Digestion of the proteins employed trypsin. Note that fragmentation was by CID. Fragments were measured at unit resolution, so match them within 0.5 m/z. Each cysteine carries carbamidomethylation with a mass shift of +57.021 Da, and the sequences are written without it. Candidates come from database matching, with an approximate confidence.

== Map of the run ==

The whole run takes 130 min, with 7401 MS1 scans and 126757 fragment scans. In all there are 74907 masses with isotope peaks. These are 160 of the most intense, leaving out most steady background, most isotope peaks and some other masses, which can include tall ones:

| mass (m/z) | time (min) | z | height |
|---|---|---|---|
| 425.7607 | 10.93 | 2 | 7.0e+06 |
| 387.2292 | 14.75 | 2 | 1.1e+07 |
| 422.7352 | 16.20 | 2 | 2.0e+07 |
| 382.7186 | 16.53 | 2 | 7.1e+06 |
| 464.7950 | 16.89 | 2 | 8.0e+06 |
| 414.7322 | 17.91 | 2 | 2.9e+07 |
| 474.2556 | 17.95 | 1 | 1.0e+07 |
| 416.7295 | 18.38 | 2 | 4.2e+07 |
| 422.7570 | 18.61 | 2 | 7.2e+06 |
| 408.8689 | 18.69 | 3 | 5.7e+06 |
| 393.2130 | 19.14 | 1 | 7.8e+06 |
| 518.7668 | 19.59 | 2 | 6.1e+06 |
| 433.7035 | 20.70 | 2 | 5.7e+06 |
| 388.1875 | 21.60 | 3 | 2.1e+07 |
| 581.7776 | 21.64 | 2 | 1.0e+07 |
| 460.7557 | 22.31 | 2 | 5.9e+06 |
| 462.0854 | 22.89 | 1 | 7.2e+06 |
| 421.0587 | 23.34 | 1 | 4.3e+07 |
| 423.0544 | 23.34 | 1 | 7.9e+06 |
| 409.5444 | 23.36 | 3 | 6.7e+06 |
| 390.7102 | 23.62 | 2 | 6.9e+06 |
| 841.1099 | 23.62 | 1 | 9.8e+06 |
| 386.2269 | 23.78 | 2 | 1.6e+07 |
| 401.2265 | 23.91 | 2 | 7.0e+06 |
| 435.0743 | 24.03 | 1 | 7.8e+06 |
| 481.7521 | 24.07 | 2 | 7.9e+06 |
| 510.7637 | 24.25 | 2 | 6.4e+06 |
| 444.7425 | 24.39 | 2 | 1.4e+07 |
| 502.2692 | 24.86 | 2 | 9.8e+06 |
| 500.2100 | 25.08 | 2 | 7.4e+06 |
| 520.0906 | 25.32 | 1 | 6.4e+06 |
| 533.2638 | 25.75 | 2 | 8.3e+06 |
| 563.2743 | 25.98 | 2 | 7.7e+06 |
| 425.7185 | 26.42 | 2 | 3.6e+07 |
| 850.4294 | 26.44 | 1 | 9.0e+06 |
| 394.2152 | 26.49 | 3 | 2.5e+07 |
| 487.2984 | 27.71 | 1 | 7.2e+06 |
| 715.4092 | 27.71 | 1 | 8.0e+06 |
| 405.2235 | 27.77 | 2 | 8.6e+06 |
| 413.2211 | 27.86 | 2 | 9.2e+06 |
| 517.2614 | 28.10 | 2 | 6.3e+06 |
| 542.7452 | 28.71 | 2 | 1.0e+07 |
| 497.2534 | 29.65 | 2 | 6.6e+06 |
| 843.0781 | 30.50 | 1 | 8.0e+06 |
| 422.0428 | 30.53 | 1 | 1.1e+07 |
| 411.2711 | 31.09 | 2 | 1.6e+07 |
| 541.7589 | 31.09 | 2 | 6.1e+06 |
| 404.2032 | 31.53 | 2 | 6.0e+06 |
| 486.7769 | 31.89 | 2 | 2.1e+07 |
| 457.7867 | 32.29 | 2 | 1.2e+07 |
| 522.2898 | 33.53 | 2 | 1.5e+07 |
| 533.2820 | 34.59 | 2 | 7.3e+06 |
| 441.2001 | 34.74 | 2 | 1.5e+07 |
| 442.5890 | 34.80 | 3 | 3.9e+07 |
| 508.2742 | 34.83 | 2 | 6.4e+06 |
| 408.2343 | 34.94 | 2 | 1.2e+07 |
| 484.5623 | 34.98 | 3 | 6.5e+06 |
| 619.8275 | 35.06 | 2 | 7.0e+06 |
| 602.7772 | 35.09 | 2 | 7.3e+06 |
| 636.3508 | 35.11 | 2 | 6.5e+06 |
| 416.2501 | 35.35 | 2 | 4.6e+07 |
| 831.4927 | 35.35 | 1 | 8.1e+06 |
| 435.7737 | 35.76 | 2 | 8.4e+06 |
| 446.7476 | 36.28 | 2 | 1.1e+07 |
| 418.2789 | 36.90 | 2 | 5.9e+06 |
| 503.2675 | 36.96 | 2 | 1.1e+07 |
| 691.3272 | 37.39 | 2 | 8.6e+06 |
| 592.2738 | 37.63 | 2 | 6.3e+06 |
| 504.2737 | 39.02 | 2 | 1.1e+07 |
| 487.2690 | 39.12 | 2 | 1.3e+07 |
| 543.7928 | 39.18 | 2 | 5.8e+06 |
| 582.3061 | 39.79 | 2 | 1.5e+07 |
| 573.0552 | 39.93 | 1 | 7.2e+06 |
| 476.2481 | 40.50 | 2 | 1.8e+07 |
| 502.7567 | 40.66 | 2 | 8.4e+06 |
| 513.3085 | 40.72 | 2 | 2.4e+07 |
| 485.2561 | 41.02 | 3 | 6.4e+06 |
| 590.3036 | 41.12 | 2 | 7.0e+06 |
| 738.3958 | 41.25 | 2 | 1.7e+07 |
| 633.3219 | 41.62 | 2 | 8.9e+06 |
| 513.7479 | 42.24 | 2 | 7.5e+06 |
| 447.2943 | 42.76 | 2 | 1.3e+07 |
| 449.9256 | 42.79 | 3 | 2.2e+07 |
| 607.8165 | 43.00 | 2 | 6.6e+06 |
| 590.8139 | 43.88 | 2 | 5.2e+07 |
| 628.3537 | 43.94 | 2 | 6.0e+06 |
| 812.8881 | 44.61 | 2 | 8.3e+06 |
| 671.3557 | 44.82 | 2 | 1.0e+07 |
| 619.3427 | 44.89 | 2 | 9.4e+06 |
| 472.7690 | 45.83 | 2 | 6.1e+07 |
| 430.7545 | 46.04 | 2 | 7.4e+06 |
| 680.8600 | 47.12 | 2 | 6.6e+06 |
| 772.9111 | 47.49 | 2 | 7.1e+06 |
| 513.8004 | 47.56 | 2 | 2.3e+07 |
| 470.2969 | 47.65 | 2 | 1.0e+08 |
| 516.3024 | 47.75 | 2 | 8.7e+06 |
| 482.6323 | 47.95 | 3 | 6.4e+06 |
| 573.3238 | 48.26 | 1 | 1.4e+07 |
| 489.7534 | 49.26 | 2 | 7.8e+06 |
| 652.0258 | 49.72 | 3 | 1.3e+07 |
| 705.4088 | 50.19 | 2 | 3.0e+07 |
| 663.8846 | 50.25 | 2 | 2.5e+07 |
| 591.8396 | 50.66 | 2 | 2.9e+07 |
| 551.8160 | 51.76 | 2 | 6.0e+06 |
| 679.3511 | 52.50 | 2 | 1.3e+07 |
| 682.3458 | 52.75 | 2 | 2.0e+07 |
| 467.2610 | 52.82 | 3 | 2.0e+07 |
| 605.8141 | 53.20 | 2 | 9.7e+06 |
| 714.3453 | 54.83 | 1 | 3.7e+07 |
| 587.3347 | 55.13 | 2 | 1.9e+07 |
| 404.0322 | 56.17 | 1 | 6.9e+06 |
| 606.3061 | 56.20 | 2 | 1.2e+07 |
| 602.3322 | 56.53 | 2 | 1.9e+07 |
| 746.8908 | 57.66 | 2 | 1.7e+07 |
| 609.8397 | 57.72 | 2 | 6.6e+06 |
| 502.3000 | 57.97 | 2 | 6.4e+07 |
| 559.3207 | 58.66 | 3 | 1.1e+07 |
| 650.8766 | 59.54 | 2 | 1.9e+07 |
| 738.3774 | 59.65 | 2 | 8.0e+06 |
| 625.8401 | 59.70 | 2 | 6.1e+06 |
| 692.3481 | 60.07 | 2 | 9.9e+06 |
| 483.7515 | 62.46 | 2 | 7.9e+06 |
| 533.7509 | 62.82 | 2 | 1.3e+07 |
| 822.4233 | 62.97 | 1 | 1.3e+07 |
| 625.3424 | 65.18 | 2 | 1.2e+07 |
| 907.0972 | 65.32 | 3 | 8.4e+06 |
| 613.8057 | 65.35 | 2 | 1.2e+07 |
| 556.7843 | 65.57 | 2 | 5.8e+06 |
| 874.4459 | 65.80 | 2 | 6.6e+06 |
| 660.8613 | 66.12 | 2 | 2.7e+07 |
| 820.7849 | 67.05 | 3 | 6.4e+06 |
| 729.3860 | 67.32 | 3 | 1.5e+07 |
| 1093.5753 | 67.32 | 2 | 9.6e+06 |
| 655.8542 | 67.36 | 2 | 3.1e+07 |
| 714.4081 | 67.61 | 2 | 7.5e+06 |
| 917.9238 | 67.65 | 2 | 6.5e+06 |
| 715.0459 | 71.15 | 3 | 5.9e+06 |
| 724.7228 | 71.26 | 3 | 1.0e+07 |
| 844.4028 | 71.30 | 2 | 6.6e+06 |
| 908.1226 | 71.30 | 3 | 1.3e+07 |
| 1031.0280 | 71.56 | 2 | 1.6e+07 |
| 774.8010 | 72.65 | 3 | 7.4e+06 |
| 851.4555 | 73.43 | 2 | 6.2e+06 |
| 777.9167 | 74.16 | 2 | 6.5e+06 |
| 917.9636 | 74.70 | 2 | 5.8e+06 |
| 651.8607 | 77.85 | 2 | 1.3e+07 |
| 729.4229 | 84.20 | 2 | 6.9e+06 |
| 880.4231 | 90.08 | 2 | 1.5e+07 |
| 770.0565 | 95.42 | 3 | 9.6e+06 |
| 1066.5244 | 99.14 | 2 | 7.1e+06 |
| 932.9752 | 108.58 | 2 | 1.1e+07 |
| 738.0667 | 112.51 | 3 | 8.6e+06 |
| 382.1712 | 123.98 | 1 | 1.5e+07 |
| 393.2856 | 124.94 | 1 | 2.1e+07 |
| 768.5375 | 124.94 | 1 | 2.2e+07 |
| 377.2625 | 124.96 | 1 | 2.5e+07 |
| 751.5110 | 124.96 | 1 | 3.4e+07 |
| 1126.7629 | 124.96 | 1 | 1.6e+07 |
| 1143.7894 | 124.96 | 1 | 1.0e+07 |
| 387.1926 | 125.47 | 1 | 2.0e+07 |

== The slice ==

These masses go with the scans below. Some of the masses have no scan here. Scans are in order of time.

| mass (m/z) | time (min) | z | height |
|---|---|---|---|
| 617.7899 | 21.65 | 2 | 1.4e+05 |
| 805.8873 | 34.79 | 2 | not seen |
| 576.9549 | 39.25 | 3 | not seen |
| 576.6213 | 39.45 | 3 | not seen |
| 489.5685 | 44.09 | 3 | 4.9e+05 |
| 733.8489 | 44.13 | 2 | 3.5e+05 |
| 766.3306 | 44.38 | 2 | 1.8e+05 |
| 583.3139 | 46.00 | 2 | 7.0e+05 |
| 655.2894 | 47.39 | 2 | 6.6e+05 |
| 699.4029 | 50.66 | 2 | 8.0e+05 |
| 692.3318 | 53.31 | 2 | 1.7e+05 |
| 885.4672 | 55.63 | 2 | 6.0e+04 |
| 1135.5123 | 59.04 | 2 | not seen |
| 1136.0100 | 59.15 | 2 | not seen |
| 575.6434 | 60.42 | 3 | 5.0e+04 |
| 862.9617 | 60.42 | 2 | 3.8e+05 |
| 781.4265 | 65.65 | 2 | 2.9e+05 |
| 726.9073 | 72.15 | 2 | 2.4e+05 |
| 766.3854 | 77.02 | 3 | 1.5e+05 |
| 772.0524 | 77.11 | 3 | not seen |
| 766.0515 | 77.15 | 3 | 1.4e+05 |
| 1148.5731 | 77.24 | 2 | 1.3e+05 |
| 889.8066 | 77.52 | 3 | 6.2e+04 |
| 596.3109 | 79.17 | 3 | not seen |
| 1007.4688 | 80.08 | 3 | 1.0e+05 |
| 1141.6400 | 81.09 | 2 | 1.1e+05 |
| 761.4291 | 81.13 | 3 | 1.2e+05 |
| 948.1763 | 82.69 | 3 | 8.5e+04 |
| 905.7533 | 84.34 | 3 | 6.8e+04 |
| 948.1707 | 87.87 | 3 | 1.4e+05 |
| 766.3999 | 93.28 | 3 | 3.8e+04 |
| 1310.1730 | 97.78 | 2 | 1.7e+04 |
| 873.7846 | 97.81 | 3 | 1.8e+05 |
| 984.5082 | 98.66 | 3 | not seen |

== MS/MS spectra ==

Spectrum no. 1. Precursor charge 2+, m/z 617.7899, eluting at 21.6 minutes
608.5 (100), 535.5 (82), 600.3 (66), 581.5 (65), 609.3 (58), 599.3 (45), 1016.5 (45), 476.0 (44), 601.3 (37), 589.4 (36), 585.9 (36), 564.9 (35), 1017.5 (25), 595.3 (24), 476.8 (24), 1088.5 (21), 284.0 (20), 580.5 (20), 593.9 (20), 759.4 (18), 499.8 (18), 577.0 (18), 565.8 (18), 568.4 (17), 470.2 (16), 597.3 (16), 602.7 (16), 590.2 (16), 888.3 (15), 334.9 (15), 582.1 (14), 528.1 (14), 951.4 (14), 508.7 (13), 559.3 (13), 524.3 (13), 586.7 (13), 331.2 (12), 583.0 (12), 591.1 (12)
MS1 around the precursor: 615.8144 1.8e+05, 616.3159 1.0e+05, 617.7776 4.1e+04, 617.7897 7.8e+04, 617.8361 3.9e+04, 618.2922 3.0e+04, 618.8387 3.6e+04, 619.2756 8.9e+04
Top candidate: AM(ox)QENNAELAK
Chance of being right: 99%
Other contenders: none in contention
Assignments: y3 (331.2) | y9²⁺ (508.7) | b5 (590.2) | prec-H2O²⁺ (608.5) | y7 (759.4) | y8 (888.3) | y9 (1016.5) | b10 (1088.5)

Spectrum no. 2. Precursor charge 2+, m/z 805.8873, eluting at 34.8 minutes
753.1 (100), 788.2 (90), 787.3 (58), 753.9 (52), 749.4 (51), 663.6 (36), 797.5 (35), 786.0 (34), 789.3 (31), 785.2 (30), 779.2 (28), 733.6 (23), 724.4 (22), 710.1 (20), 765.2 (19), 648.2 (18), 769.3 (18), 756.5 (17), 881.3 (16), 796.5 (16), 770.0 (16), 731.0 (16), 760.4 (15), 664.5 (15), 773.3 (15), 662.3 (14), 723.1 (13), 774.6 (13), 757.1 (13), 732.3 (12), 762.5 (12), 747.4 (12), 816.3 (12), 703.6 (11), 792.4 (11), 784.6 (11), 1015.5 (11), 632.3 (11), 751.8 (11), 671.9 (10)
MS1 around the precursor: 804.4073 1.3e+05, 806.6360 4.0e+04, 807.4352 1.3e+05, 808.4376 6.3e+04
Top candidate: ESTTGCLISSNQVSK
Chance of being right: 60%
Other contenders: anything else (confidence 40%)
Assignments: y6 (662.3) | y7 (749.4)

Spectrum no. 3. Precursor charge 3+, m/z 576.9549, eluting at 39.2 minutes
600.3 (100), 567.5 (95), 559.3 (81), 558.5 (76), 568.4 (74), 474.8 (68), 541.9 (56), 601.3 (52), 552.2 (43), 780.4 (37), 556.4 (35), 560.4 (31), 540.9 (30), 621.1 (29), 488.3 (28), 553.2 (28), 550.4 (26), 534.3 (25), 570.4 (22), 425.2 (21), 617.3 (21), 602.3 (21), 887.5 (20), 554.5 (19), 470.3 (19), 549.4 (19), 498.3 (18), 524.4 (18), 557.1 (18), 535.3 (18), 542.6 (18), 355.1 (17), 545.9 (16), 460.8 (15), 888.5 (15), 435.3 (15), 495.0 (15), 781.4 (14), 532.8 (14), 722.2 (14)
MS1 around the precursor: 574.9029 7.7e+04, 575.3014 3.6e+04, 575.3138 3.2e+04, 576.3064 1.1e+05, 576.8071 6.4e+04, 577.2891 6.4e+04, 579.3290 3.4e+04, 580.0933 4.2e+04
Top candidate: FHPHGDSAVYETLVR selected as M+1
Chance of being right: 85%
Other contenders: anything else (confidence 15%)
Assignments: b8²⁺ (425.2) | y4-H2O (470.3) | b9²⁺ (474.8) | y4 (488.3) | b10²⁺ (556.4) | y5 (617.3) | b11²⁺ (621.1) | y13²⁺ (722.2) | y6 (780.4) | y6 isotope (781.4)

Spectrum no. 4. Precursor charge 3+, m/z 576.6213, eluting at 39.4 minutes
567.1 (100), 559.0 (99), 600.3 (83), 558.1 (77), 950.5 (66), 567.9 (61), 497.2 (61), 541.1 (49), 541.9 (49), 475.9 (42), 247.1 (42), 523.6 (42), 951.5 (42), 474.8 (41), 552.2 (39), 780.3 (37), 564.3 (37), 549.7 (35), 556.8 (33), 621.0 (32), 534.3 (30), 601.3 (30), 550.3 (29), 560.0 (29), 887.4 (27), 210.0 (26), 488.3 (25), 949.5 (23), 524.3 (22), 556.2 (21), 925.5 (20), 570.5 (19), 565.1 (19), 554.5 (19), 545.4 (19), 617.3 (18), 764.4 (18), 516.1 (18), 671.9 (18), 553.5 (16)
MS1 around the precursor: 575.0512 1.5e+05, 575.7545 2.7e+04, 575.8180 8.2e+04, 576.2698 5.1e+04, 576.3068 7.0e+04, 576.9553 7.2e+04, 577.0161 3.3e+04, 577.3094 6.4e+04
Top candidate: FHPHGDSAVYETLVR
Chance of being right: 90%
Other contenders: none in contention
Assignments: b9²⁺ (474.8) | y8²⁺ (475.9) | y4 (488.3) | b10²⁺ (556.2) | y5 (617.3) | b11²⁺ (621.0) | y6 (780.3) | y8 (950.5) | y8 isotope (951.5)

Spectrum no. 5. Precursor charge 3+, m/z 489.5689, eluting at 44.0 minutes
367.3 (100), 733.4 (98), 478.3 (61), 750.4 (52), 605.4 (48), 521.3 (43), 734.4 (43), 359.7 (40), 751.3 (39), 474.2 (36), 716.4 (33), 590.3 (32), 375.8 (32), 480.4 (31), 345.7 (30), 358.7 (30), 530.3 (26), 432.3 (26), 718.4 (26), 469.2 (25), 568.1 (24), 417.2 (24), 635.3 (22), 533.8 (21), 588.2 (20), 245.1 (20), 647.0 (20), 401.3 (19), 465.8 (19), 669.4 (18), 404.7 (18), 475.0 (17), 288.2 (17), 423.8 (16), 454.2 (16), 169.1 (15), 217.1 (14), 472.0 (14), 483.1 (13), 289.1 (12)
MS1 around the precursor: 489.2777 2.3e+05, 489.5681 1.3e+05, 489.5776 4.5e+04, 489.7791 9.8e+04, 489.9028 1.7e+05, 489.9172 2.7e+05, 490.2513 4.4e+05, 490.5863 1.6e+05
Top candidate: HYADTYGEELLR
Chance of being right: 99%
Other contenders: none in contention
Assignments: y2 (288.2) | y6²⁺ (358.7) | b6-H2O²⁺ (367.3) | y3 (401.3) | b7²⁺ (404.7) | b8²⁺ or b4-H2O (469.2) | y4 (530.3) | b9²⁺ (533.8) | b5 (588.2) | b10²⁺ (590.3) | b11²⁺ (647.0) | y6 (716.4)

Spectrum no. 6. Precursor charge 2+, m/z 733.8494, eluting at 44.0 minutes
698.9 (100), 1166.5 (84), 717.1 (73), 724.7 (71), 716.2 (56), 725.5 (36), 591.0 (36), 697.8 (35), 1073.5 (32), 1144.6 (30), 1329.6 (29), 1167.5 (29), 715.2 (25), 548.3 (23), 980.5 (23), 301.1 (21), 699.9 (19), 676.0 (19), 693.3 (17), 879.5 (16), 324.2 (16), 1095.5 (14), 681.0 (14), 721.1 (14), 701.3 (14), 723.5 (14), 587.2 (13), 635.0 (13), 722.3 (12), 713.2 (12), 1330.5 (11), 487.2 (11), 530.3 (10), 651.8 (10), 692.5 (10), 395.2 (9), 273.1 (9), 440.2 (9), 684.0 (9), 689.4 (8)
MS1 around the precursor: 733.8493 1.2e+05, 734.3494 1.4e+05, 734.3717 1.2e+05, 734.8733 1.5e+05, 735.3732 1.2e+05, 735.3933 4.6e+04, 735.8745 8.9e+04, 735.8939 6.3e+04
Top candidate: HYADTYGEELLR
Chance of being right: 99%
Other contenders: none in contention
Assignments: a2 (273.1) | b2 (301.1) | y7²⁺ (440.2) | b4 (487.2) | y4 (530.3) | y9²⁺ (548.3) | prec-H2O²⁺ (724.7) | y7 (879.5) | y8 (980.5) | y9 (1095.5) | y10 (1166.5) | y10 isotope (1167.5) | y11 (1329.6) | y11 isotope (1330.5)

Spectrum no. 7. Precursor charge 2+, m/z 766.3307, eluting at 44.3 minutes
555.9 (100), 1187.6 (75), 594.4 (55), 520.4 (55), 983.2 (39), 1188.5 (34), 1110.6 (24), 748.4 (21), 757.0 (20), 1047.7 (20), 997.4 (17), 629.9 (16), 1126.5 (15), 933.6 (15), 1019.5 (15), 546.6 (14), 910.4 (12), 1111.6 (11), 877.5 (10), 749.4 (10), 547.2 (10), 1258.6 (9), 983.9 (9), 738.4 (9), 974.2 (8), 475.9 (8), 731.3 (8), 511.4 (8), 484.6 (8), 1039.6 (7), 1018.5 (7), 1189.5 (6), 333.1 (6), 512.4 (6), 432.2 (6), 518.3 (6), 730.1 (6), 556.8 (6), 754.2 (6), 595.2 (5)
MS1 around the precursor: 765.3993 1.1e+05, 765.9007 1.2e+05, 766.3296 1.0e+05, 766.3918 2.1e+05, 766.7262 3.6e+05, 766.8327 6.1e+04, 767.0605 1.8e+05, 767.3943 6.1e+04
Top candidate: EYIESGDTDEAFR
Chance of being right: 90%
Other contenders: none in contention
Assignments: b4-NH3 (518.3) | a5 (594.4) | y6 (738.4) | b8-H2O (877.5) | y8 (910.4) | y9 (997.4) | y10 (1126.5)

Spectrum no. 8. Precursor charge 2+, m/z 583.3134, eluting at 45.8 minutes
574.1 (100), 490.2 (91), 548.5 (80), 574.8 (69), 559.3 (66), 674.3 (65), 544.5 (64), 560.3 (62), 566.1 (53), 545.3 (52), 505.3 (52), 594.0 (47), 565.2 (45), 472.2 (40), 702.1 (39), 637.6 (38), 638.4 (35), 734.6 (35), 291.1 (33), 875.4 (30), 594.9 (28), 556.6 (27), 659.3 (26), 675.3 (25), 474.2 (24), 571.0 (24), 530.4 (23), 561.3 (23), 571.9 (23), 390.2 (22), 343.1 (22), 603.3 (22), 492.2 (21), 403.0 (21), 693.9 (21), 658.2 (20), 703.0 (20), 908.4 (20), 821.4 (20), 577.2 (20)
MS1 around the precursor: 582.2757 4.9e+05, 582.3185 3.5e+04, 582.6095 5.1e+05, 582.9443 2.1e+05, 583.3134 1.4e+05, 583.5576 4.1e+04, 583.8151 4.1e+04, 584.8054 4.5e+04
Top candidate: GVTSFANVVSGK
Chance of being right: 99%
Other contenders: none in contention
Assignments: y3 (291.1) | y4 (390.2) | b5-H2O (474.2) | b5 (492.2) | y10²⁺ (505.3) | prec-H2O²⁺ (574.1) | y6 (603.3) | b7-H2O (659.3) | y7 (674.3) | y7 isotope (675.3) | y8 (821.4) | b9 (875.4) | y9 (908.4)

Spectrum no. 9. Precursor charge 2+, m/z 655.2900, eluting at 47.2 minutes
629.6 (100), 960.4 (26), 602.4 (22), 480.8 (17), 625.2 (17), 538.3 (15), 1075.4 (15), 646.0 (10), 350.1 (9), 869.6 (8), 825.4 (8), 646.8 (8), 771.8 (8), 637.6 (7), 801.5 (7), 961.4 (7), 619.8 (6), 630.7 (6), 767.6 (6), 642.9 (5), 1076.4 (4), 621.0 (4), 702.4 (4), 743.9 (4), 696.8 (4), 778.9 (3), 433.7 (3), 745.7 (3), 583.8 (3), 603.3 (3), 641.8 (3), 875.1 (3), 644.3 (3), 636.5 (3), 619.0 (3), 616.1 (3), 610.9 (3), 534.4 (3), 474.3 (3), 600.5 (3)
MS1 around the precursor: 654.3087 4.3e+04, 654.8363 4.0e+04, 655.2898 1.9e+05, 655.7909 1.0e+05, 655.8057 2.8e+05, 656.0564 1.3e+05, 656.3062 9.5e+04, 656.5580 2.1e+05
Top candidate: AYDPEEMDALR
Chance of being right: 90%
Other contenders: none in contention
Assignments: b3 (350.1) | y4 (474.3) | y8²⁺ (480.8) | y9²⁺ (538.3) | y10²⁺ (619.8) | prec-H2O²⁺ (646.0) | y8 (960.4) | y8 isotope (961.4) | y9 (1075.4) | y9 isotope (1076.4)

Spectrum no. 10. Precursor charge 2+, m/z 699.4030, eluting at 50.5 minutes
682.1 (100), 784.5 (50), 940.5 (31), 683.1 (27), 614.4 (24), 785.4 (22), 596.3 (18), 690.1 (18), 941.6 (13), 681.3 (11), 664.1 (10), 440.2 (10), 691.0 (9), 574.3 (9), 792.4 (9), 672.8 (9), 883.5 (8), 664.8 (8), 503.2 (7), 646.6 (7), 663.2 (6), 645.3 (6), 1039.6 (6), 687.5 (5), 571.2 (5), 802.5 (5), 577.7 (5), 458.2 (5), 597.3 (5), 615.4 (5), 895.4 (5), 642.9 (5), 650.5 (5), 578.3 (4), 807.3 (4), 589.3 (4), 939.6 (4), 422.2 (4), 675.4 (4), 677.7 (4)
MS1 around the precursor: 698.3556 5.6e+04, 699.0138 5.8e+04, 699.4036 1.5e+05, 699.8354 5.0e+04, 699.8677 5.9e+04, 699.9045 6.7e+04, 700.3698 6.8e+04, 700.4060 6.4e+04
Top candidate: GSVTIGVPLAPSTAK
Chance of being right: 99%
Other contenders: none in contention
Assignments: b5-H2O (440.2) | b5 (458.2) | y5 (503.2) | y6 (574.3) | b7-H2O (596.3) | b7-H2O isotope (597.3) | b7 (614.4) | b7 isotope (615.4) | y7 (687.5) | y8 (784.5) | y8 isotope (785.4) | y9 (883.5) | b10 (895.4) | y10 (940.5) | y10 isotope (941.6)

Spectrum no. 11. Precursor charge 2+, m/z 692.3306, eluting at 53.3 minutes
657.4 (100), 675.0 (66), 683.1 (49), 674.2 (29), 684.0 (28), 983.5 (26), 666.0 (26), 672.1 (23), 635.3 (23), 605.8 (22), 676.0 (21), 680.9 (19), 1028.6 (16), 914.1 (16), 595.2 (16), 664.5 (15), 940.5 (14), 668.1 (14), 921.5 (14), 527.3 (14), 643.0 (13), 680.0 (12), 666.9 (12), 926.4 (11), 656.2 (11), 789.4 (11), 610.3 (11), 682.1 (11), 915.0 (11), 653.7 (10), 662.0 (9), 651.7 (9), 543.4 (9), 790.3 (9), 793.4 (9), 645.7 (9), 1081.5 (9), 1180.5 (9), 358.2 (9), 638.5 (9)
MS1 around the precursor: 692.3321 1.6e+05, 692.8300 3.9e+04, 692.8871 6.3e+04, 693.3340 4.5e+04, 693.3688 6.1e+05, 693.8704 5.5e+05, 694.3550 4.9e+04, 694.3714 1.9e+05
Top candidate: (ac)-MNLGHVEEEVGK
Chance of being right: 99%
Other contenders: none in contention
Assignments: y5-H2O (543.4) | b5 (595.2) | y11²⁺ (605.8) | prec-H2O²⁺ (683.1) | y7 (789.4) | y8 (926.4) | y9 (983.5) | b9 (1081.5) | b10 (1180.5)

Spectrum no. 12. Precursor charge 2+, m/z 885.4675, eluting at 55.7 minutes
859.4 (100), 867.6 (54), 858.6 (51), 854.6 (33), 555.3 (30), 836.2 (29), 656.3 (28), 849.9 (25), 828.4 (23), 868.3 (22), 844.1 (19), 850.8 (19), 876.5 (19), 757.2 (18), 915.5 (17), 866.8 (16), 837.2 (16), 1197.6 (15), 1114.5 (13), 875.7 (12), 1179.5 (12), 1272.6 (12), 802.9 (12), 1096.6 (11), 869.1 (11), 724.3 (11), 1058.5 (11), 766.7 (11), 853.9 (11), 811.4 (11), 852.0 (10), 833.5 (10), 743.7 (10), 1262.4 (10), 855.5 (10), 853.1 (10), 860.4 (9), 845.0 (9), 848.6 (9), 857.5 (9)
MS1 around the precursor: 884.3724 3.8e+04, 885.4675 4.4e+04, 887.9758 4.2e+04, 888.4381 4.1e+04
Top candidate: IVATIDEISATTPDPAR
Chance of being right: 90%
Other contenders: none in contention
Assignments: y5 (555.3) | y6 (656.3) | b7-H2O (724.3) | y7 (757.2) | y8 (828.4) | prec-H2O²⁺ (876.5) | y9 (915.5) | b11-H2O (1096.6) | b11 (1114.5) | b12-H2O (1197.6) | y12 (1272.6)

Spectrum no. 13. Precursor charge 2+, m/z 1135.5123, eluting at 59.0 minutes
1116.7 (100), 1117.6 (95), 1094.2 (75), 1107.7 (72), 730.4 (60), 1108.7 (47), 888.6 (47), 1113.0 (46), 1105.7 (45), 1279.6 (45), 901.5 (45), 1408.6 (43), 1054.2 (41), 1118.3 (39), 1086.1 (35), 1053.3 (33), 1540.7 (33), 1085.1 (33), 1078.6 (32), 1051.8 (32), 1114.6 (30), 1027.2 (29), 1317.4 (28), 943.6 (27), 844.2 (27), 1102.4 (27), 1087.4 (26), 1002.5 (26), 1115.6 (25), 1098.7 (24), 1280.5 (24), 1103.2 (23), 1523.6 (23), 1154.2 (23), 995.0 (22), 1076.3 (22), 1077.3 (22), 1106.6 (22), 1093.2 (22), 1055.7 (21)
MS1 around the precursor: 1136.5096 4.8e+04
Top candidate: AADYLEQAEYNTGNPEEDLK
Chance of being right: 90%
Other contenders: none in contention
Assignments: y6 (730.4) | y8 (901.5) | y9 (1002.5) | y18-H2O²⁺ (1055.7) | y10 (1116.7) | y11 (1279.6) | y11 isotope (1280.5) | y12 (1408.6) | b14-NH3 (1523.6) | b14 (1540.7)

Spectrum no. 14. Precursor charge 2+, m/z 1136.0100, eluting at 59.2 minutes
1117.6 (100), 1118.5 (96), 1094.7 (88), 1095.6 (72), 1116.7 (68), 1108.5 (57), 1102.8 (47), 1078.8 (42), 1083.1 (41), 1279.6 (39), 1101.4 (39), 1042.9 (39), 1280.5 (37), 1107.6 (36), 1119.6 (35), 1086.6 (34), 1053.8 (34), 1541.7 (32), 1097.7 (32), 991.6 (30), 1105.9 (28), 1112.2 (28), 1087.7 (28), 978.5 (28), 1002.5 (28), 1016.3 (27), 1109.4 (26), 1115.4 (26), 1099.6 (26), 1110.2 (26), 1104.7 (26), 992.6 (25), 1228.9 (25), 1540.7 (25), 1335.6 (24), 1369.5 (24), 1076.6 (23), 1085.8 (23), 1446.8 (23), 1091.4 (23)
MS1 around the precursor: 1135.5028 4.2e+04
Top candidate: AADYLEQAEYNTGNPEEDLK selected as M+1
Chance of being right: 80%
Other contenders: anything else (confidence 20%)
Assignments: b9 (991.6) | y9 (1002.5) | y10-NH3 (1099.6) | y10 (1116.7) | y11 (1279.6) | y11 isotope (1280.5) | b12 (1369.5) | b14 (1540.7)

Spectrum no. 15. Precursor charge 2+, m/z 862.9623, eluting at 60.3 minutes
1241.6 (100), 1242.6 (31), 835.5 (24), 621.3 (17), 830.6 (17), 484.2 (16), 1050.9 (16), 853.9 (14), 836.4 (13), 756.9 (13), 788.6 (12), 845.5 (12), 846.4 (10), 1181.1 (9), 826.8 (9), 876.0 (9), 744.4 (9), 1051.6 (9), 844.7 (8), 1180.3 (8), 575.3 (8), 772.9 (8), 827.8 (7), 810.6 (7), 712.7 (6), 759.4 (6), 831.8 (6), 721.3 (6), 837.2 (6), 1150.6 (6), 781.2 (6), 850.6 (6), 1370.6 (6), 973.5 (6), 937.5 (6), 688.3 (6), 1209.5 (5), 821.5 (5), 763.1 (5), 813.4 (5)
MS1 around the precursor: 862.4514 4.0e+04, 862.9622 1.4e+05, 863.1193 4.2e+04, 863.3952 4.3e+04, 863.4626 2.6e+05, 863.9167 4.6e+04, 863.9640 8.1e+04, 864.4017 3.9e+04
Top candidate: VLAAEPGNLTALDVADR
Chance of being right: 98%
Other contenders: none in contention
Assignments: b5 (484.2) | y5 (575.3) | y12²⁺ or b7-NH3 (621.3) | y6 (688.3) | y14²⁺ (721.3) | y15²⁺ (756.9) | y7 (759.4) | y16²⁺ (813.4) | prec-H2O²⁺ (853.9) | y9 (973.5) | b12 (1150.6) | y12 (1241.6) | y12 isotope (1242.6) | y13 (1370.6)

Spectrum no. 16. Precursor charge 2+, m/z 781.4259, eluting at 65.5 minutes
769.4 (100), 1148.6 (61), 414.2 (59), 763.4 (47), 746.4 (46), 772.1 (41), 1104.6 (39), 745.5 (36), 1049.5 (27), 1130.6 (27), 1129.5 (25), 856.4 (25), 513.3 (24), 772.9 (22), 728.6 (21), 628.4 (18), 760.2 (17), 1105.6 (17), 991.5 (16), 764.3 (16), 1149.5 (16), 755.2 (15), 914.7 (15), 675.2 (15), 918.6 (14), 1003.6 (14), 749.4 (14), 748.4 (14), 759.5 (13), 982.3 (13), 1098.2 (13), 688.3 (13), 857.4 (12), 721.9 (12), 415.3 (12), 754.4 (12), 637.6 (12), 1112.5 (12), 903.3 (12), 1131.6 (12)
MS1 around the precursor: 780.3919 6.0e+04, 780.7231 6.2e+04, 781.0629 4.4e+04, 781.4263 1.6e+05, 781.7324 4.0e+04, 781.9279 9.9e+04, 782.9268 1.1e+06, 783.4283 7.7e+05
Top candidate: VSTAVTFDEVVPGLK
Chance of being right: 99%
Other contenders: none in contention
Assignments: y4 (414.2) | y4 isotope (415.3) | y5 (513.3) | b7-H2O or y13²⁺ (688.3) | prec-H2O²⁺ (772.1) | y8 (856.4) | y8 isotope (857.4) | y9 (1003.6) | b10 (1049.5) | y10 (1104.6) | y10 isotope (1105.6) | b11-H2O (1130.6) | b11-H2O isotope (1131.6) | b11 (1148.6) | b11 isotope (1149.5)

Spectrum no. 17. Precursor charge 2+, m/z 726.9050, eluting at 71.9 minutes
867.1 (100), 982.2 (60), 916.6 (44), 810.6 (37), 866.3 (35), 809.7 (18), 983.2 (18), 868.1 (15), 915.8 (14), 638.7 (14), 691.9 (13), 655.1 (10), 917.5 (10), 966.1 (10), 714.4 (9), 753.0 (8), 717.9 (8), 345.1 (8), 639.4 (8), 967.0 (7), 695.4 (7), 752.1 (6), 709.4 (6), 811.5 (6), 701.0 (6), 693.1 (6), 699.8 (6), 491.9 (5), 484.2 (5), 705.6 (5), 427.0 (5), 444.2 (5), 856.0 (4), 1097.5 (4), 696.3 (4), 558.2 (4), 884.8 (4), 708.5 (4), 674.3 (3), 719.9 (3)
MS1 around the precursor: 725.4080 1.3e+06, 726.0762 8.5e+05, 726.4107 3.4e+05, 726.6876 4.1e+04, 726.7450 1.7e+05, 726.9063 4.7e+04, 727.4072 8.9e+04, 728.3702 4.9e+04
Top candidate: IELDPQLEALVGR
Chance of being right: 60%
Other contenders: LELDPQLEALVGR (confidence 25%)
The sequence fits with Ile and with Leu.
Assignments under the best match: y4 (444.2) | y9²⁺ (491.9) | prec-H2O²⁺ (717.9) | y9 (982.2) | y9 isotope (983.2) | y10 (1097.5)

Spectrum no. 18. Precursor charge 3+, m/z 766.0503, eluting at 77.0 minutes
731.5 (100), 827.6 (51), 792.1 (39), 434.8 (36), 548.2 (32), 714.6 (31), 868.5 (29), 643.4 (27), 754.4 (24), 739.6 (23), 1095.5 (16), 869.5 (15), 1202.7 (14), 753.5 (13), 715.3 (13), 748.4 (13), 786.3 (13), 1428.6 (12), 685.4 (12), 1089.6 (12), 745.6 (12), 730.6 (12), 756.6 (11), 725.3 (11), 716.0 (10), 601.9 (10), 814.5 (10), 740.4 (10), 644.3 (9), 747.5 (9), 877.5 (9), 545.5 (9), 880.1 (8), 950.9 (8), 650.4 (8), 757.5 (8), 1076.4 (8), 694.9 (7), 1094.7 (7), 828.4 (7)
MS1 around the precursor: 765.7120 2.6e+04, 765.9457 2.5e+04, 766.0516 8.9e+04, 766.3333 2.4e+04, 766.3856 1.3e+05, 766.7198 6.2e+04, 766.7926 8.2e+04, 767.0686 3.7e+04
Top candidate: LSPVFVAGPNMDEAPPVWVDR
Chance of being right: 90%
Other contenders: none in contention
Assignments: y7²⁺ or b9²⁺ (434.8) | b11-H2O²⁺ (548.2) | b6 (643.4) | b6 isotope (644.3) | y12²⁺ or b14²⁺ (715.3) | b8-H2O or y6-H2O (753.5) | y14²⁺ (792.1) | y15²⁺ (827.6) | y7 or b9 (868.5) | y17²⁺ (950.9) | b11-H2O (1095.5) | y12 or b14 (1428.6)

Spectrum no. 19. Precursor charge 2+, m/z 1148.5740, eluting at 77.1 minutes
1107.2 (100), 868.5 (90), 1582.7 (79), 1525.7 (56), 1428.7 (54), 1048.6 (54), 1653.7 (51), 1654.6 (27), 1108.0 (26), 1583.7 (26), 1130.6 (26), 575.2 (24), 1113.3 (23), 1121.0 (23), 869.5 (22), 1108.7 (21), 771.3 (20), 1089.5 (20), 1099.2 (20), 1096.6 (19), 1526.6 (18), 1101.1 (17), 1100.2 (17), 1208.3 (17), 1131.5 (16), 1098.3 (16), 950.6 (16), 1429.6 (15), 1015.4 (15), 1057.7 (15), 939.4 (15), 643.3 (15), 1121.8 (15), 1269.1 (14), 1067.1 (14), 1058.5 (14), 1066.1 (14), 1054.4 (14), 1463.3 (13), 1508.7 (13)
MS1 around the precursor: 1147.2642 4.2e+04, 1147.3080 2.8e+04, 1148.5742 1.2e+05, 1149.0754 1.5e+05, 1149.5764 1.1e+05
Top candidate: LSPVFVAGPNMDEAPPVWVDR
Chance of being right: 99%
Other contenders: none in contention
Assignments: y4 (575.2) | b6 (643.3) | y6 or b8 (771.3) | y7 or b9 (868.5) | y8 (939.4) | y17²⁺ (950.6) | y19²⁺ (1048.6) | y12 (1428.7) | y12 isotope (1429.6) | b15-NH3 (1508.7) | y13 (1525.7) | y13 isotope (1526.6) | y14 (1582.7) | y14 isotope (1583.7) | y15 (1653.7) | y15 isotope (1654.6)

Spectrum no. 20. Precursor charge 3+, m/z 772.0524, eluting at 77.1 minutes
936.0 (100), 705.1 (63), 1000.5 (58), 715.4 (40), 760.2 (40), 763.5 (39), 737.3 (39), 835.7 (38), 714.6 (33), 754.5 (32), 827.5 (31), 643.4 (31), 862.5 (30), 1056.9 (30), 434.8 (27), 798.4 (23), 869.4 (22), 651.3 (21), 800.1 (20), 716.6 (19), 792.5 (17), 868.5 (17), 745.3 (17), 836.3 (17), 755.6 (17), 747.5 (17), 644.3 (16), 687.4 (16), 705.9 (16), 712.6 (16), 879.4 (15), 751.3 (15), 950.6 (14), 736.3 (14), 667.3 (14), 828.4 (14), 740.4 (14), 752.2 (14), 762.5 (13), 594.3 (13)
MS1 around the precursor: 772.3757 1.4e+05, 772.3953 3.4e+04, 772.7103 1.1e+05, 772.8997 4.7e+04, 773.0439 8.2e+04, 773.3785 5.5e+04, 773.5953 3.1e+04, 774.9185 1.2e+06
Top candidate: LSPVFVAGPNM(ox)DEAPPVWVDR selected as M+2
Chance of being right: 55%
Other contenders: anything else (confidence 45%)
Assignments: y7²⁺ or b9²⁺ (434.8) | b6 (643.4) | b6 isotope (644.3) | b13²⁺ (687.4) | b7 (714.6) | b15-H2O²⁺ or y13-H2O²⁺ (762.5) | y14²⁺ (800.1) | y15²⁺ (835.7) | y7 or b9 (868.5) | b17²⁺ (869.4) | y19²⁺ (1056.9)

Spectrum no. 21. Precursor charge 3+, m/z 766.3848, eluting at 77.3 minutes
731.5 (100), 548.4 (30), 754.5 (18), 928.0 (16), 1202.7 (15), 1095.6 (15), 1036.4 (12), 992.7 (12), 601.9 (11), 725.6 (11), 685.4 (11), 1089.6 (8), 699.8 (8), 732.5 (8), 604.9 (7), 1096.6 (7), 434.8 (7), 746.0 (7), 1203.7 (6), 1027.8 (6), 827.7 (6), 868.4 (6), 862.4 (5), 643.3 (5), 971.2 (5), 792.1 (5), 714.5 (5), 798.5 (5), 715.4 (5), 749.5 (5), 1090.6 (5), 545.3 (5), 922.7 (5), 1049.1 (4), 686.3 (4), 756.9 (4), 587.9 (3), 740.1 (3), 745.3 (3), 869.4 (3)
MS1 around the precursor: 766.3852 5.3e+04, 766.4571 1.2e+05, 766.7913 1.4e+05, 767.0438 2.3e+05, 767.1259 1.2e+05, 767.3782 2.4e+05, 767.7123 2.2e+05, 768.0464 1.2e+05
Top candidate: LSPVFVAGPNMDEAPPVWVDR selected as M+1
Chance of being right: 45%
Other contenders: PQMASRDKAGCPAAAATLPLDR (confidence 15%); anything else (confidence 40%)
Another sequence also explains some of the peaks.
Assignments under the best match: b11-H2O²⁺ (548.4) | b6 (643.3) | y14²⁺ (792.1) | b11-H2O (1095.6) | b11-H2O isotope (1096.6)

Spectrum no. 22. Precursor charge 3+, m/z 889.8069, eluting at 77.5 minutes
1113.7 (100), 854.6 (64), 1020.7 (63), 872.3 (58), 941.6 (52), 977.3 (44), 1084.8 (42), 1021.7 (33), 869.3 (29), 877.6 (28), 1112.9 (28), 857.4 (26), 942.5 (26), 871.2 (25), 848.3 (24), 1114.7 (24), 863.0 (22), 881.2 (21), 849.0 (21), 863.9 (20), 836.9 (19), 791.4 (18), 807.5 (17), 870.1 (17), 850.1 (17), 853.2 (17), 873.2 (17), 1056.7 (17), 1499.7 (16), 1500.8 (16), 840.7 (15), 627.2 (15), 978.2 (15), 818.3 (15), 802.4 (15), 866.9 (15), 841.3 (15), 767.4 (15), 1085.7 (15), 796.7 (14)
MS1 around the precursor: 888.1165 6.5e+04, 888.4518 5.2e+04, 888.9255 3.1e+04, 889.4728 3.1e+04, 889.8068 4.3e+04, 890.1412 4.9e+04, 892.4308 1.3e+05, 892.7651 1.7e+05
Top candidate: ITNIGGASAPSQLVATLTGHYGPVWR selected as M+1
Chance of being right: 60%
Other contenders: anything else (confidence 40%)
Assignments: b7 (627.2) | b9-H2O (767.4) | y24³⁺ (818.3) | y17²⁺ (941.6) | y18²⁺ (977.3) | y19²⁺ (1020.7) | y21²⁺ (1084.8) | y22²⁺ (1112.9)

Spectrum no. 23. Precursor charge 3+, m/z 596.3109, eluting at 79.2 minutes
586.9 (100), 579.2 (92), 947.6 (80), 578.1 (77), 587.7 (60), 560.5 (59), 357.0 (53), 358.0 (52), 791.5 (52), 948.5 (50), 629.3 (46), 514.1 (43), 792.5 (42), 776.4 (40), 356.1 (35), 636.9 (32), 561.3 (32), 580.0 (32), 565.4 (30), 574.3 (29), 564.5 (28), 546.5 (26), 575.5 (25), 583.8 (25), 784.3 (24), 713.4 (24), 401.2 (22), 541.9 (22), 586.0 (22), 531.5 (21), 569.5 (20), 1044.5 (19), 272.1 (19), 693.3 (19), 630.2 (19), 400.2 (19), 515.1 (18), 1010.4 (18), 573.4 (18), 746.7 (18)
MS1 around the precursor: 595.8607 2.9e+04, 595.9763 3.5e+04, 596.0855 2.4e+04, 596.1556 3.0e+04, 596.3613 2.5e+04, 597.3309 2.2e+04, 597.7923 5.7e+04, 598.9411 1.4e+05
Top candidate: FSLPHITDVFDLEPR selected as M+1
Chance of being right: 90%
Other contenders: none in contention
Assignments: y2 (272.1) | y3 (401.2) | y4 (514.1) | y4 isotope (515.1) | y9²⁺ (546.5) | b10²⁺ (579.2) | y5 (629.3) | y5 isotope (630.2) | b11²⁺ (636.9) | b12²⁺ (693.3) | y6 (776.4) | b9 (1010.4)

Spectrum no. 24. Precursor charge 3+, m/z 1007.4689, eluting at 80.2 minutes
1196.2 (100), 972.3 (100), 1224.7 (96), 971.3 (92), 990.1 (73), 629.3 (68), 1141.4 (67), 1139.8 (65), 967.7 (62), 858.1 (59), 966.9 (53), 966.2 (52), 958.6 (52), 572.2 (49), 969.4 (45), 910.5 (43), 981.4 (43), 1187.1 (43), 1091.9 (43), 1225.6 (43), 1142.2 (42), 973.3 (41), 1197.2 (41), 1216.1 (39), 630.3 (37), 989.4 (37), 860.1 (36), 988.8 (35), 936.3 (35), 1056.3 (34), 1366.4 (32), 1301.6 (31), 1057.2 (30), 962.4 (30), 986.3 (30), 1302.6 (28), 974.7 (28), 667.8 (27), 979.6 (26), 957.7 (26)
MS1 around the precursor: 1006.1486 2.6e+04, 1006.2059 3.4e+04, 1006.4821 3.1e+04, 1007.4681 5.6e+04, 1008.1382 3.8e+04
Top candidate: VGEEERDDYQLIDGVTDIDDLGPWNR selected as M+1
Chance of being right: 90%
Other contenders: none in contention
Assignments: y4 (572.2) | y5 (629.3) | y5 isotope (630.3) | b11²⁺ (667.8) | b15²⁺ (860.1) | b16²⁺ (910.5) | b17²⁺ (967.7) | y8 (972.3) | y8 isotope (973.3) | b20²⁺ (1139.8) | b21²⁺ (1196.2) | b22²⁺ (1224.7) | y11 (1301.6) | y11 isotope (1302.6) | b24²⁺ (1366.4)

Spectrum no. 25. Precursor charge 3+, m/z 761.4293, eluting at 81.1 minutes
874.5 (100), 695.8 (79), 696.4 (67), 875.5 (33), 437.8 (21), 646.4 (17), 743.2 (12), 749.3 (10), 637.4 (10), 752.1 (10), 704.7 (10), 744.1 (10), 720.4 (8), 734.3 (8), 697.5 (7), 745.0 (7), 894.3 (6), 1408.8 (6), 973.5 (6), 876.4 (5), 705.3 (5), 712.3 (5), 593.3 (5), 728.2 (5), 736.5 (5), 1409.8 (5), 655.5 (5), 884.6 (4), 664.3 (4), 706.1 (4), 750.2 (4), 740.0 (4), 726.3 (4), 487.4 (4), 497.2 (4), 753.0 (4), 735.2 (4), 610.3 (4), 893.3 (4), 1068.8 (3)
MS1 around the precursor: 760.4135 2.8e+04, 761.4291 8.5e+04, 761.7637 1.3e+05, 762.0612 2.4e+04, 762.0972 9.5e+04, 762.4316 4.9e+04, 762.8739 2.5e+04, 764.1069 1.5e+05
Top candidate: AVVNIISNPVNSTVPIAAEVFK
Chance of being right: 90%
Other contenders: none in contention
Assignments: y8²⁺ (437.8) | y9²⁺ (487.4) | b5 (497.2) | b6 (610.3) | b13-H2O²⁺ (646.4) | b13²⁺ (655.5) | y6 (664.3) | b14-H2O²⁺ (695.8) | b14²⁺ (704.7) | y14²⁺ (736.5) | y8 (874.5) | y8 isotope (875.5) | y17-H2O²⁺ (884.6) | y17²⁺ (893.3) | y9 (973.5) | b21²⁺ (1068.8) | b14 (1408.8) | b14 isotope (1409.8)

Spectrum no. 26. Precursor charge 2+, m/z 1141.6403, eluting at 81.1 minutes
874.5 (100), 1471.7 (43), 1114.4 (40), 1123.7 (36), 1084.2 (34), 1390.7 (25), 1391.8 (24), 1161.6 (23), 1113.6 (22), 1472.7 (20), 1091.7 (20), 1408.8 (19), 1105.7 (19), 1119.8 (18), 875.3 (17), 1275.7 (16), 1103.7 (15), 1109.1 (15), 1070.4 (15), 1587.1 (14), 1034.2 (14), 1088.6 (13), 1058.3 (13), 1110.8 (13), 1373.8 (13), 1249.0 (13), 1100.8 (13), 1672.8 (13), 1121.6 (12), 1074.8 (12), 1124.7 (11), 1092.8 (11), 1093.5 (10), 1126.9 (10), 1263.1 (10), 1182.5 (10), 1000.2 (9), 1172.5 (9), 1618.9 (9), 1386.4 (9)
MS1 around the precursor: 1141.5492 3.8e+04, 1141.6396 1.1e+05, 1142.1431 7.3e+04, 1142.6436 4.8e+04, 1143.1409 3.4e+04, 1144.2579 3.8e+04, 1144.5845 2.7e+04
Top candidate: AVVNIISNPVNSTVPIAAEVFK
Chance of being right: 90%
Other contenders: none in contention
Assignments: y8 (874.5) | y8 isotope (875.3) | b11 (1121.6) | y11 (1161.6) | y12 (1275.7) | b14-H2O (1390.7) | b14-H2O isotope (1391.8) | b14 (1408.8) | y14 (1471.7) | y14 isotope (1472.7) | b16 (1618.9) | y16 (1672.8)

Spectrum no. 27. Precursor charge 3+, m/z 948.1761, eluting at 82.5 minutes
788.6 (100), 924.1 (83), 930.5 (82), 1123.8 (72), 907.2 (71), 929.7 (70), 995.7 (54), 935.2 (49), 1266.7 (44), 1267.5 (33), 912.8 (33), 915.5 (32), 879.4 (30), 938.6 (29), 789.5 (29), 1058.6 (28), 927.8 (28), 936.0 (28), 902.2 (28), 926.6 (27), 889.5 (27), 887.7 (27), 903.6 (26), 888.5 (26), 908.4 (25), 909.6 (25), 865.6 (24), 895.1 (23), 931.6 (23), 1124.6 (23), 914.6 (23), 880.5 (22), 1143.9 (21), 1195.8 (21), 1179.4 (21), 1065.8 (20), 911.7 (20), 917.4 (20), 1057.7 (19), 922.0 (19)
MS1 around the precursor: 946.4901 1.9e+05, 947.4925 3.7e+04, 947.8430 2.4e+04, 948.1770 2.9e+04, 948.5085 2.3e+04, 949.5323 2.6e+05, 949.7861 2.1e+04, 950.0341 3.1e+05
Top candidate: ITGHNGFPVVDEPPVSEAPELVGLVLR selected as M+1
Chance of being right: 60%
Other contenders: anything else (confidence 40%)
Assignments: y15²⁺ (788.6) | b18²⁺ (924.1) | y9 (995.7) | y11 (1195.8) | b12 (1266.7)

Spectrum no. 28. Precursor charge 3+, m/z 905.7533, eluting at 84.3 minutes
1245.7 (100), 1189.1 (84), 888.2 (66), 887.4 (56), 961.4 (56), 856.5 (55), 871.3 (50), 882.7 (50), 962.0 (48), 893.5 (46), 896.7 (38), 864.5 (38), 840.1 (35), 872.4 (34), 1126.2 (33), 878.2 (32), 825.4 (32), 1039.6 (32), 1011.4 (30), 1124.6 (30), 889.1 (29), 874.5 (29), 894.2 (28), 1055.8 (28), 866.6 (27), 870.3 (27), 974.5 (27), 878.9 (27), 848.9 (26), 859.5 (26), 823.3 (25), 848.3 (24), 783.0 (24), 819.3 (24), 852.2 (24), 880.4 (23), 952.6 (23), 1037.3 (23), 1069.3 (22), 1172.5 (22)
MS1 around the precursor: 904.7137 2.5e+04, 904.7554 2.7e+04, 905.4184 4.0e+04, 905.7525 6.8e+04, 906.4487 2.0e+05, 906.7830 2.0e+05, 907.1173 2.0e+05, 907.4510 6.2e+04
Top candidate: ESSCDDVEIDAILEEEEALIAAHR selected as M+1
Chance of being right: 90%
Other contenders: none in contention
Assignments: y14²⁺ (783.0) | y8 (880.4) | y17-H2O²⁺ (952.6) | y17²⁺ (961.4) | y18²⁺ (1011.4) | y20²⁺ (1126.2)

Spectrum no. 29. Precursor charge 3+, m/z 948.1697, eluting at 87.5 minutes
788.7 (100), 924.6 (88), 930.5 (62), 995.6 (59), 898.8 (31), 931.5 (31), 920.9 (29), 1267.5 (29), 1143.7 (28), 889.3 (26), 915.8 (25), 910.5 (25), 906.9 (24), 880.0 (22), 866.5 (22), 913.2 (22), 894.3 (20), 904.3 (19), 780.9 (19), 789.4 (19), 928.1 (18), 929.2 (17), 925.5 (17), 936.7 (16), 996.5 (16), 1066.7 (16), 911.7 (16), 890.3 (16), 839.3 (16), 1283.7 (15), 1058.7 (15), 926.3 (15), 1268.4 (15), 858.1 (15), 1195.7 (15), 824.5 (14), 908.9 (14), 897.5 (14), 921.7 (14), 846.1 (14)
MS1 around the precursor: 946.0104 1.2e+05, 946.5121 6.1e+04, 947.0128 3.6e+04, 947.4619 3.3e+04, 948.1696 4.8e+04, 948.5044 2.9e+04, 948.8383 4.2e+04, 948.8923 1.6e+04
Top candidate: ITGHN(deam)GFPVVDEPPVSEAPELVGLVLR
Chance of being right: 60%
Other contenders: anything else (confidence 40%)
Assignments: b15²⁺ (780.9) | y15²⁺ (788.7) | b16²⁺ (824.5) | b17²⁺ (889.3) | y8 (898.8) | y17²⁺ or y26³⁺ (910.5) | b9 or b18²⁺ (924.6) | y9 (995.6) | y9 isotope (996.5) | y10 (1066.7) | b22²⁺ (1143.7) | y11 (1195.7) | b12 (1267.5) | b12 isotope (1268.4)

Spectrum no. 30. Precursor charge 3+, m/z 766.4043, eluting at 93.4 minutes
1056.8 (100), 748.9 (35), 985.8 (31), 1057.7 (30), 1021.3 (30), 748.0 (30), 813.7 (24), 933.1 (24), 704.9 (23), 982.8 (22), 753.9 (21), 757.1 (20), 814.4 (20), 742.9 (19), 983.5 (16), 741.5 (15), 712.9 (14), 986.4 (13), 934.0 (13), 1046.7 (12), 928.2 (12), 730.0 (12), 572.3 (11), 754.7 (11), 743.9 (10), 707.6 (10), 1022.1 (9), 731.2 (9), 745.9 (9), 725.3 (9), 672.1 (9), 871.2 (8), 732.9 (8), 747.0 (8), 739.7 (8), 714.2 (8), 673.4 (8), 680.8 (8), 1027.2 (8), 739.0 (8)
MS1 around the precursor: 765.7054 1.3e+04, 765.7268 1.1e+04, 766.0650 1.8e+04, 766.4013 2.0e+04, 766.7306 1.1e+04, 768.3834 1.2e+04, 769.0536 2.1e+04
Top candidate: ALAADDLAAAATAVHEFLAIDAR selected as M+1
Chance of being right: 99%
Other contenders: none in contention
Assignments: y12²⁺ (672.1) | y13²⁺ (707.6) | b8 (741.5) | y14²⁺ (742.9) | y18²⁺ (928.2) | y19²⁺ (985.8) | y20²⁺ (1021.3) | y21²⁺ (1056.8)

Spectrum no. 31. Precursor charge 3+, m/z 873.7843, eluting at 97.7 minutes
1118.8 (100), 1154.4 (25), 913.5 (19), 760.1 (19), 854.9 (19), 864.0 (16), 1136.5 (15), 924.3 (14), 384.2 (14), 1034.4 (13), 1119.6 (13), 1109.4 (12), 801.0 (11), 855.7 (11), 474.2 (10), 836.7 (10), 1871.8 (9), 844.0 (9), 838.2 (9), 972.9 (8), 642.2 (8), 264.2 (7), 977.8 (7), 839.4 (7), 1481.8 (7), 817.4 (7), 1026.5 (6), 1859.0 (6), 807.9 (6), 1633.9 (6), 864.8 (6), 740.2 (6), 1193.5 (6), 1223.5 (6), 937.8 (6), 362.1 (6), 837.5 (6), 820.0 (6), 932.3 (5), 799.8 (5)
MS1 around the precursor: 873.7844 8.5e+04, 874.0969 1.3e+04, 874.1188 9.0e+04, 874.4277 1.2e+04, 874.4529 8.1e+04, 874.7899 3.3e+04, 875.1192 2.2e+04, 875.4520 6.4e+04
Top candidate: (ac)-AAQAPAIEVPTDAELLQAQADLWR
Chance of being right: 90%
Other contenders: none in contention
Assignments: b4 (384.2) | y3 (474.2) | y5-H2O (642.2) | b15²⁺ (760.1) | b16-H2O²⁺ (807.9) | b16²⁺ (817.4) | y15-H2O²⁺ (854.9) | y15²⁺ (864.0) | y16²⁺ (913.5) | y17²⁺ (977.8) | y18²⁺ (1034.4) | y20-H2O²⁺ (1109.4) | y20²⁺ (1118.8) | y21²⁺ (1154.4) | b23²⁺ (1223.5)

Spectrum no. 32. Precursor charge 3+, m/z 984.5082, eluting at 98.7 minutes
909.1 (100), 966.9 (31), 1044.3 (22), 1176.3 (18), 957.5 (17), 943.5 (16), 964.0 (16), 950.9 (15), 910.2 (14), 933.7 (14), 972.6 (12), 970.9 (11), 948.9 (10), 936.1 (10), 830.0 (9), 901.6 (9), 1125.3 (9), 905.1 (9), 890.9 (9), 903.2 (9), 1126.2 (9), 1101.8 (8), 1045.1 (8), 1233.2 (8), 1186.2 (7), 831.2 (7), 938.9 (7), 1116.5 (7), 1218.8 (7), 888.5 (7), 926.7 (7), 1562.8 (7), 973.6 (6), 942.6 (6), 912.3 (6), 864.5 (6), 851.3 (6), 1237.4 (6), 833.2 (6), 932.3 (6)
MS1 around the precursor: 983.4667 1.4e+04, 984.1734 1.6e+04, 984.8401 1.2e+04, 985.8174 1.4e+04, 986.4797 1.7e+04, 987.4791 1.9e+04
Top candidate: ILPYLTYGEPAAMEVLVEHFEPYLR selected as M+1
Chance of being right: 85%
Other contenders: anything else (confidence 15%)
Assignments: b7 (864.5) | y23³⁺ (909.1) | y7-H2O (943.5) | y16²⁺ (950.9) | y18²⁺ (1044.3) | y19-H2O²⁺ (1116.5) | y20²⁺ (1176.3) | b11 (1218.8)

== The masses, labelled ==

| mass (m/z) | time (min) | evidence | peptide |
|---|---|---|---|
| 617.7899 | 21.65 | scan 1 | AM(ox)QENNAELAK |
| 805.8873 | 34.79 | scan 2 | ESTTGCLISSNQVSK (uncertain) |
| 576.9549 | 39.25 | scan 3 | FHPHGDSAVYETLVR selected as M+1 |
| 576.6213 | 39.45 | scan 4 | FHPHGDSAVYETLVR |
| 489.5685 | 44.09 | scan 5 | HYADTYGEELLR |
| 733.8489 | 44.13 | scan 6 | HYADTYGEELLR |
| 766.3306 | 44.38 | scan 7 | EYIESGDTDEAFR |
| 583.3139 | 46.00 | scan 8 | GVTSFANVVSGK |
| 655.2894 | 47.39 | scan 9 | AYDPEEMDALR |
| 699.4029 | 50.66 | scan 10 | GSVTIGVPLAPSTAK |
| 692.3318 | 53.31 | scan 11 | (ac)-MNLGHVEEEVGK |
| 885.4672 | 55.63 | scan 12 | IVATIDEISATTPDPAR |
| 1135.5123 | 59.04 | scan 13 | AADYLEQAEYNTGNPEEDLK |
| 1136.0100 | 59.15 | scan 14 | AADYLEQAEYNTGNPEEDLK selected as M+1 (uncertain) |
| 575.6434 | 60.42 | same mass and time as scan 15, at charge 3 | VLAAEPGNLTALDVADR |
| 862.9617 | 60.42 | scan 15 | VLAAEPGNLTALDVADR |
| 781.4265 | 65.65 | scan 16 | VSTAVTFDEVVPGLK |
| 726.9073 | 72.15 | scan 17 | IELDPQLEALVGR (I or L uncertain) |
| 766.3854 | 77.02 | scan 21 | LSPVFVAGPNMDEAPPVWVDR selected as M+1 (only a guess) |
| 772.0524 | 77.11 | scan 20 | LSPVFVAGPNM(ox)DEAPPVWVDR selected as M+2 (uncertain) |
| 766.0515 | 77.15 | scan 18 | LSPVFVAGPNMDEAPPVWVDR |
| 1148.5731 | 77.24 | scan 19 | LSPVFVAGPNMDEAPPVWVDR |
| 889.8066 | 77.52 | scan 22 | ITNIGGASAPSQLVATLTGHYGPVWR selected as M+1 (uncertain) |
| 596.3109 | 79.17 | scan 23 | FSLPHITDVFDLEPR selected as M+1 |
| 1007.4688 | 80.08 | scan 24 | VGEEERDDYQLIDGVTDIDDLGPWNR selected as M+1 |
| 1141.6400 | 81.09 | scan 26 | AVVNIISNPVNSTVPIAAEVFK |
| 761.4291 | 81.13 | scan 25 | AVVNIISNPVNSTVPIAAEVFK |
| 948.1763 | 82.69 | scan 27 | ITGHNGFPVVDEPPVSEAPELVGLVLR selected as M+1 (uncertain) |
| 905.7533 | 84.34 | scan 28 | ESSCDDVEIDAILEEEEALIAAHR selected as M+1 |
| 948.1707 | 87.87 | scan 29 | ITGHN(deam)GFPVVDEPPVSEAPELVGLVLR (uncertain) |
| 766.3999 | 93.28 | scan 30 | ALAADDLAAAATAVHEFLAIDAR selected as M+1 |
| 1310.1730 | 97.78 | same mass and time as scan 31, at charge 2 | (ac)-AAQAPAIEVPTDAELLQAQADLWR |
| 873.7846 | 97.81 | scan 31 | (ac)-AAQAPAIEVPTDAELLQAQADLWR |
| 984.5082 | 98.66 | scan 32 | ILPYLTYGEPAAMEVLVEHFEPYLR selected as M+1 |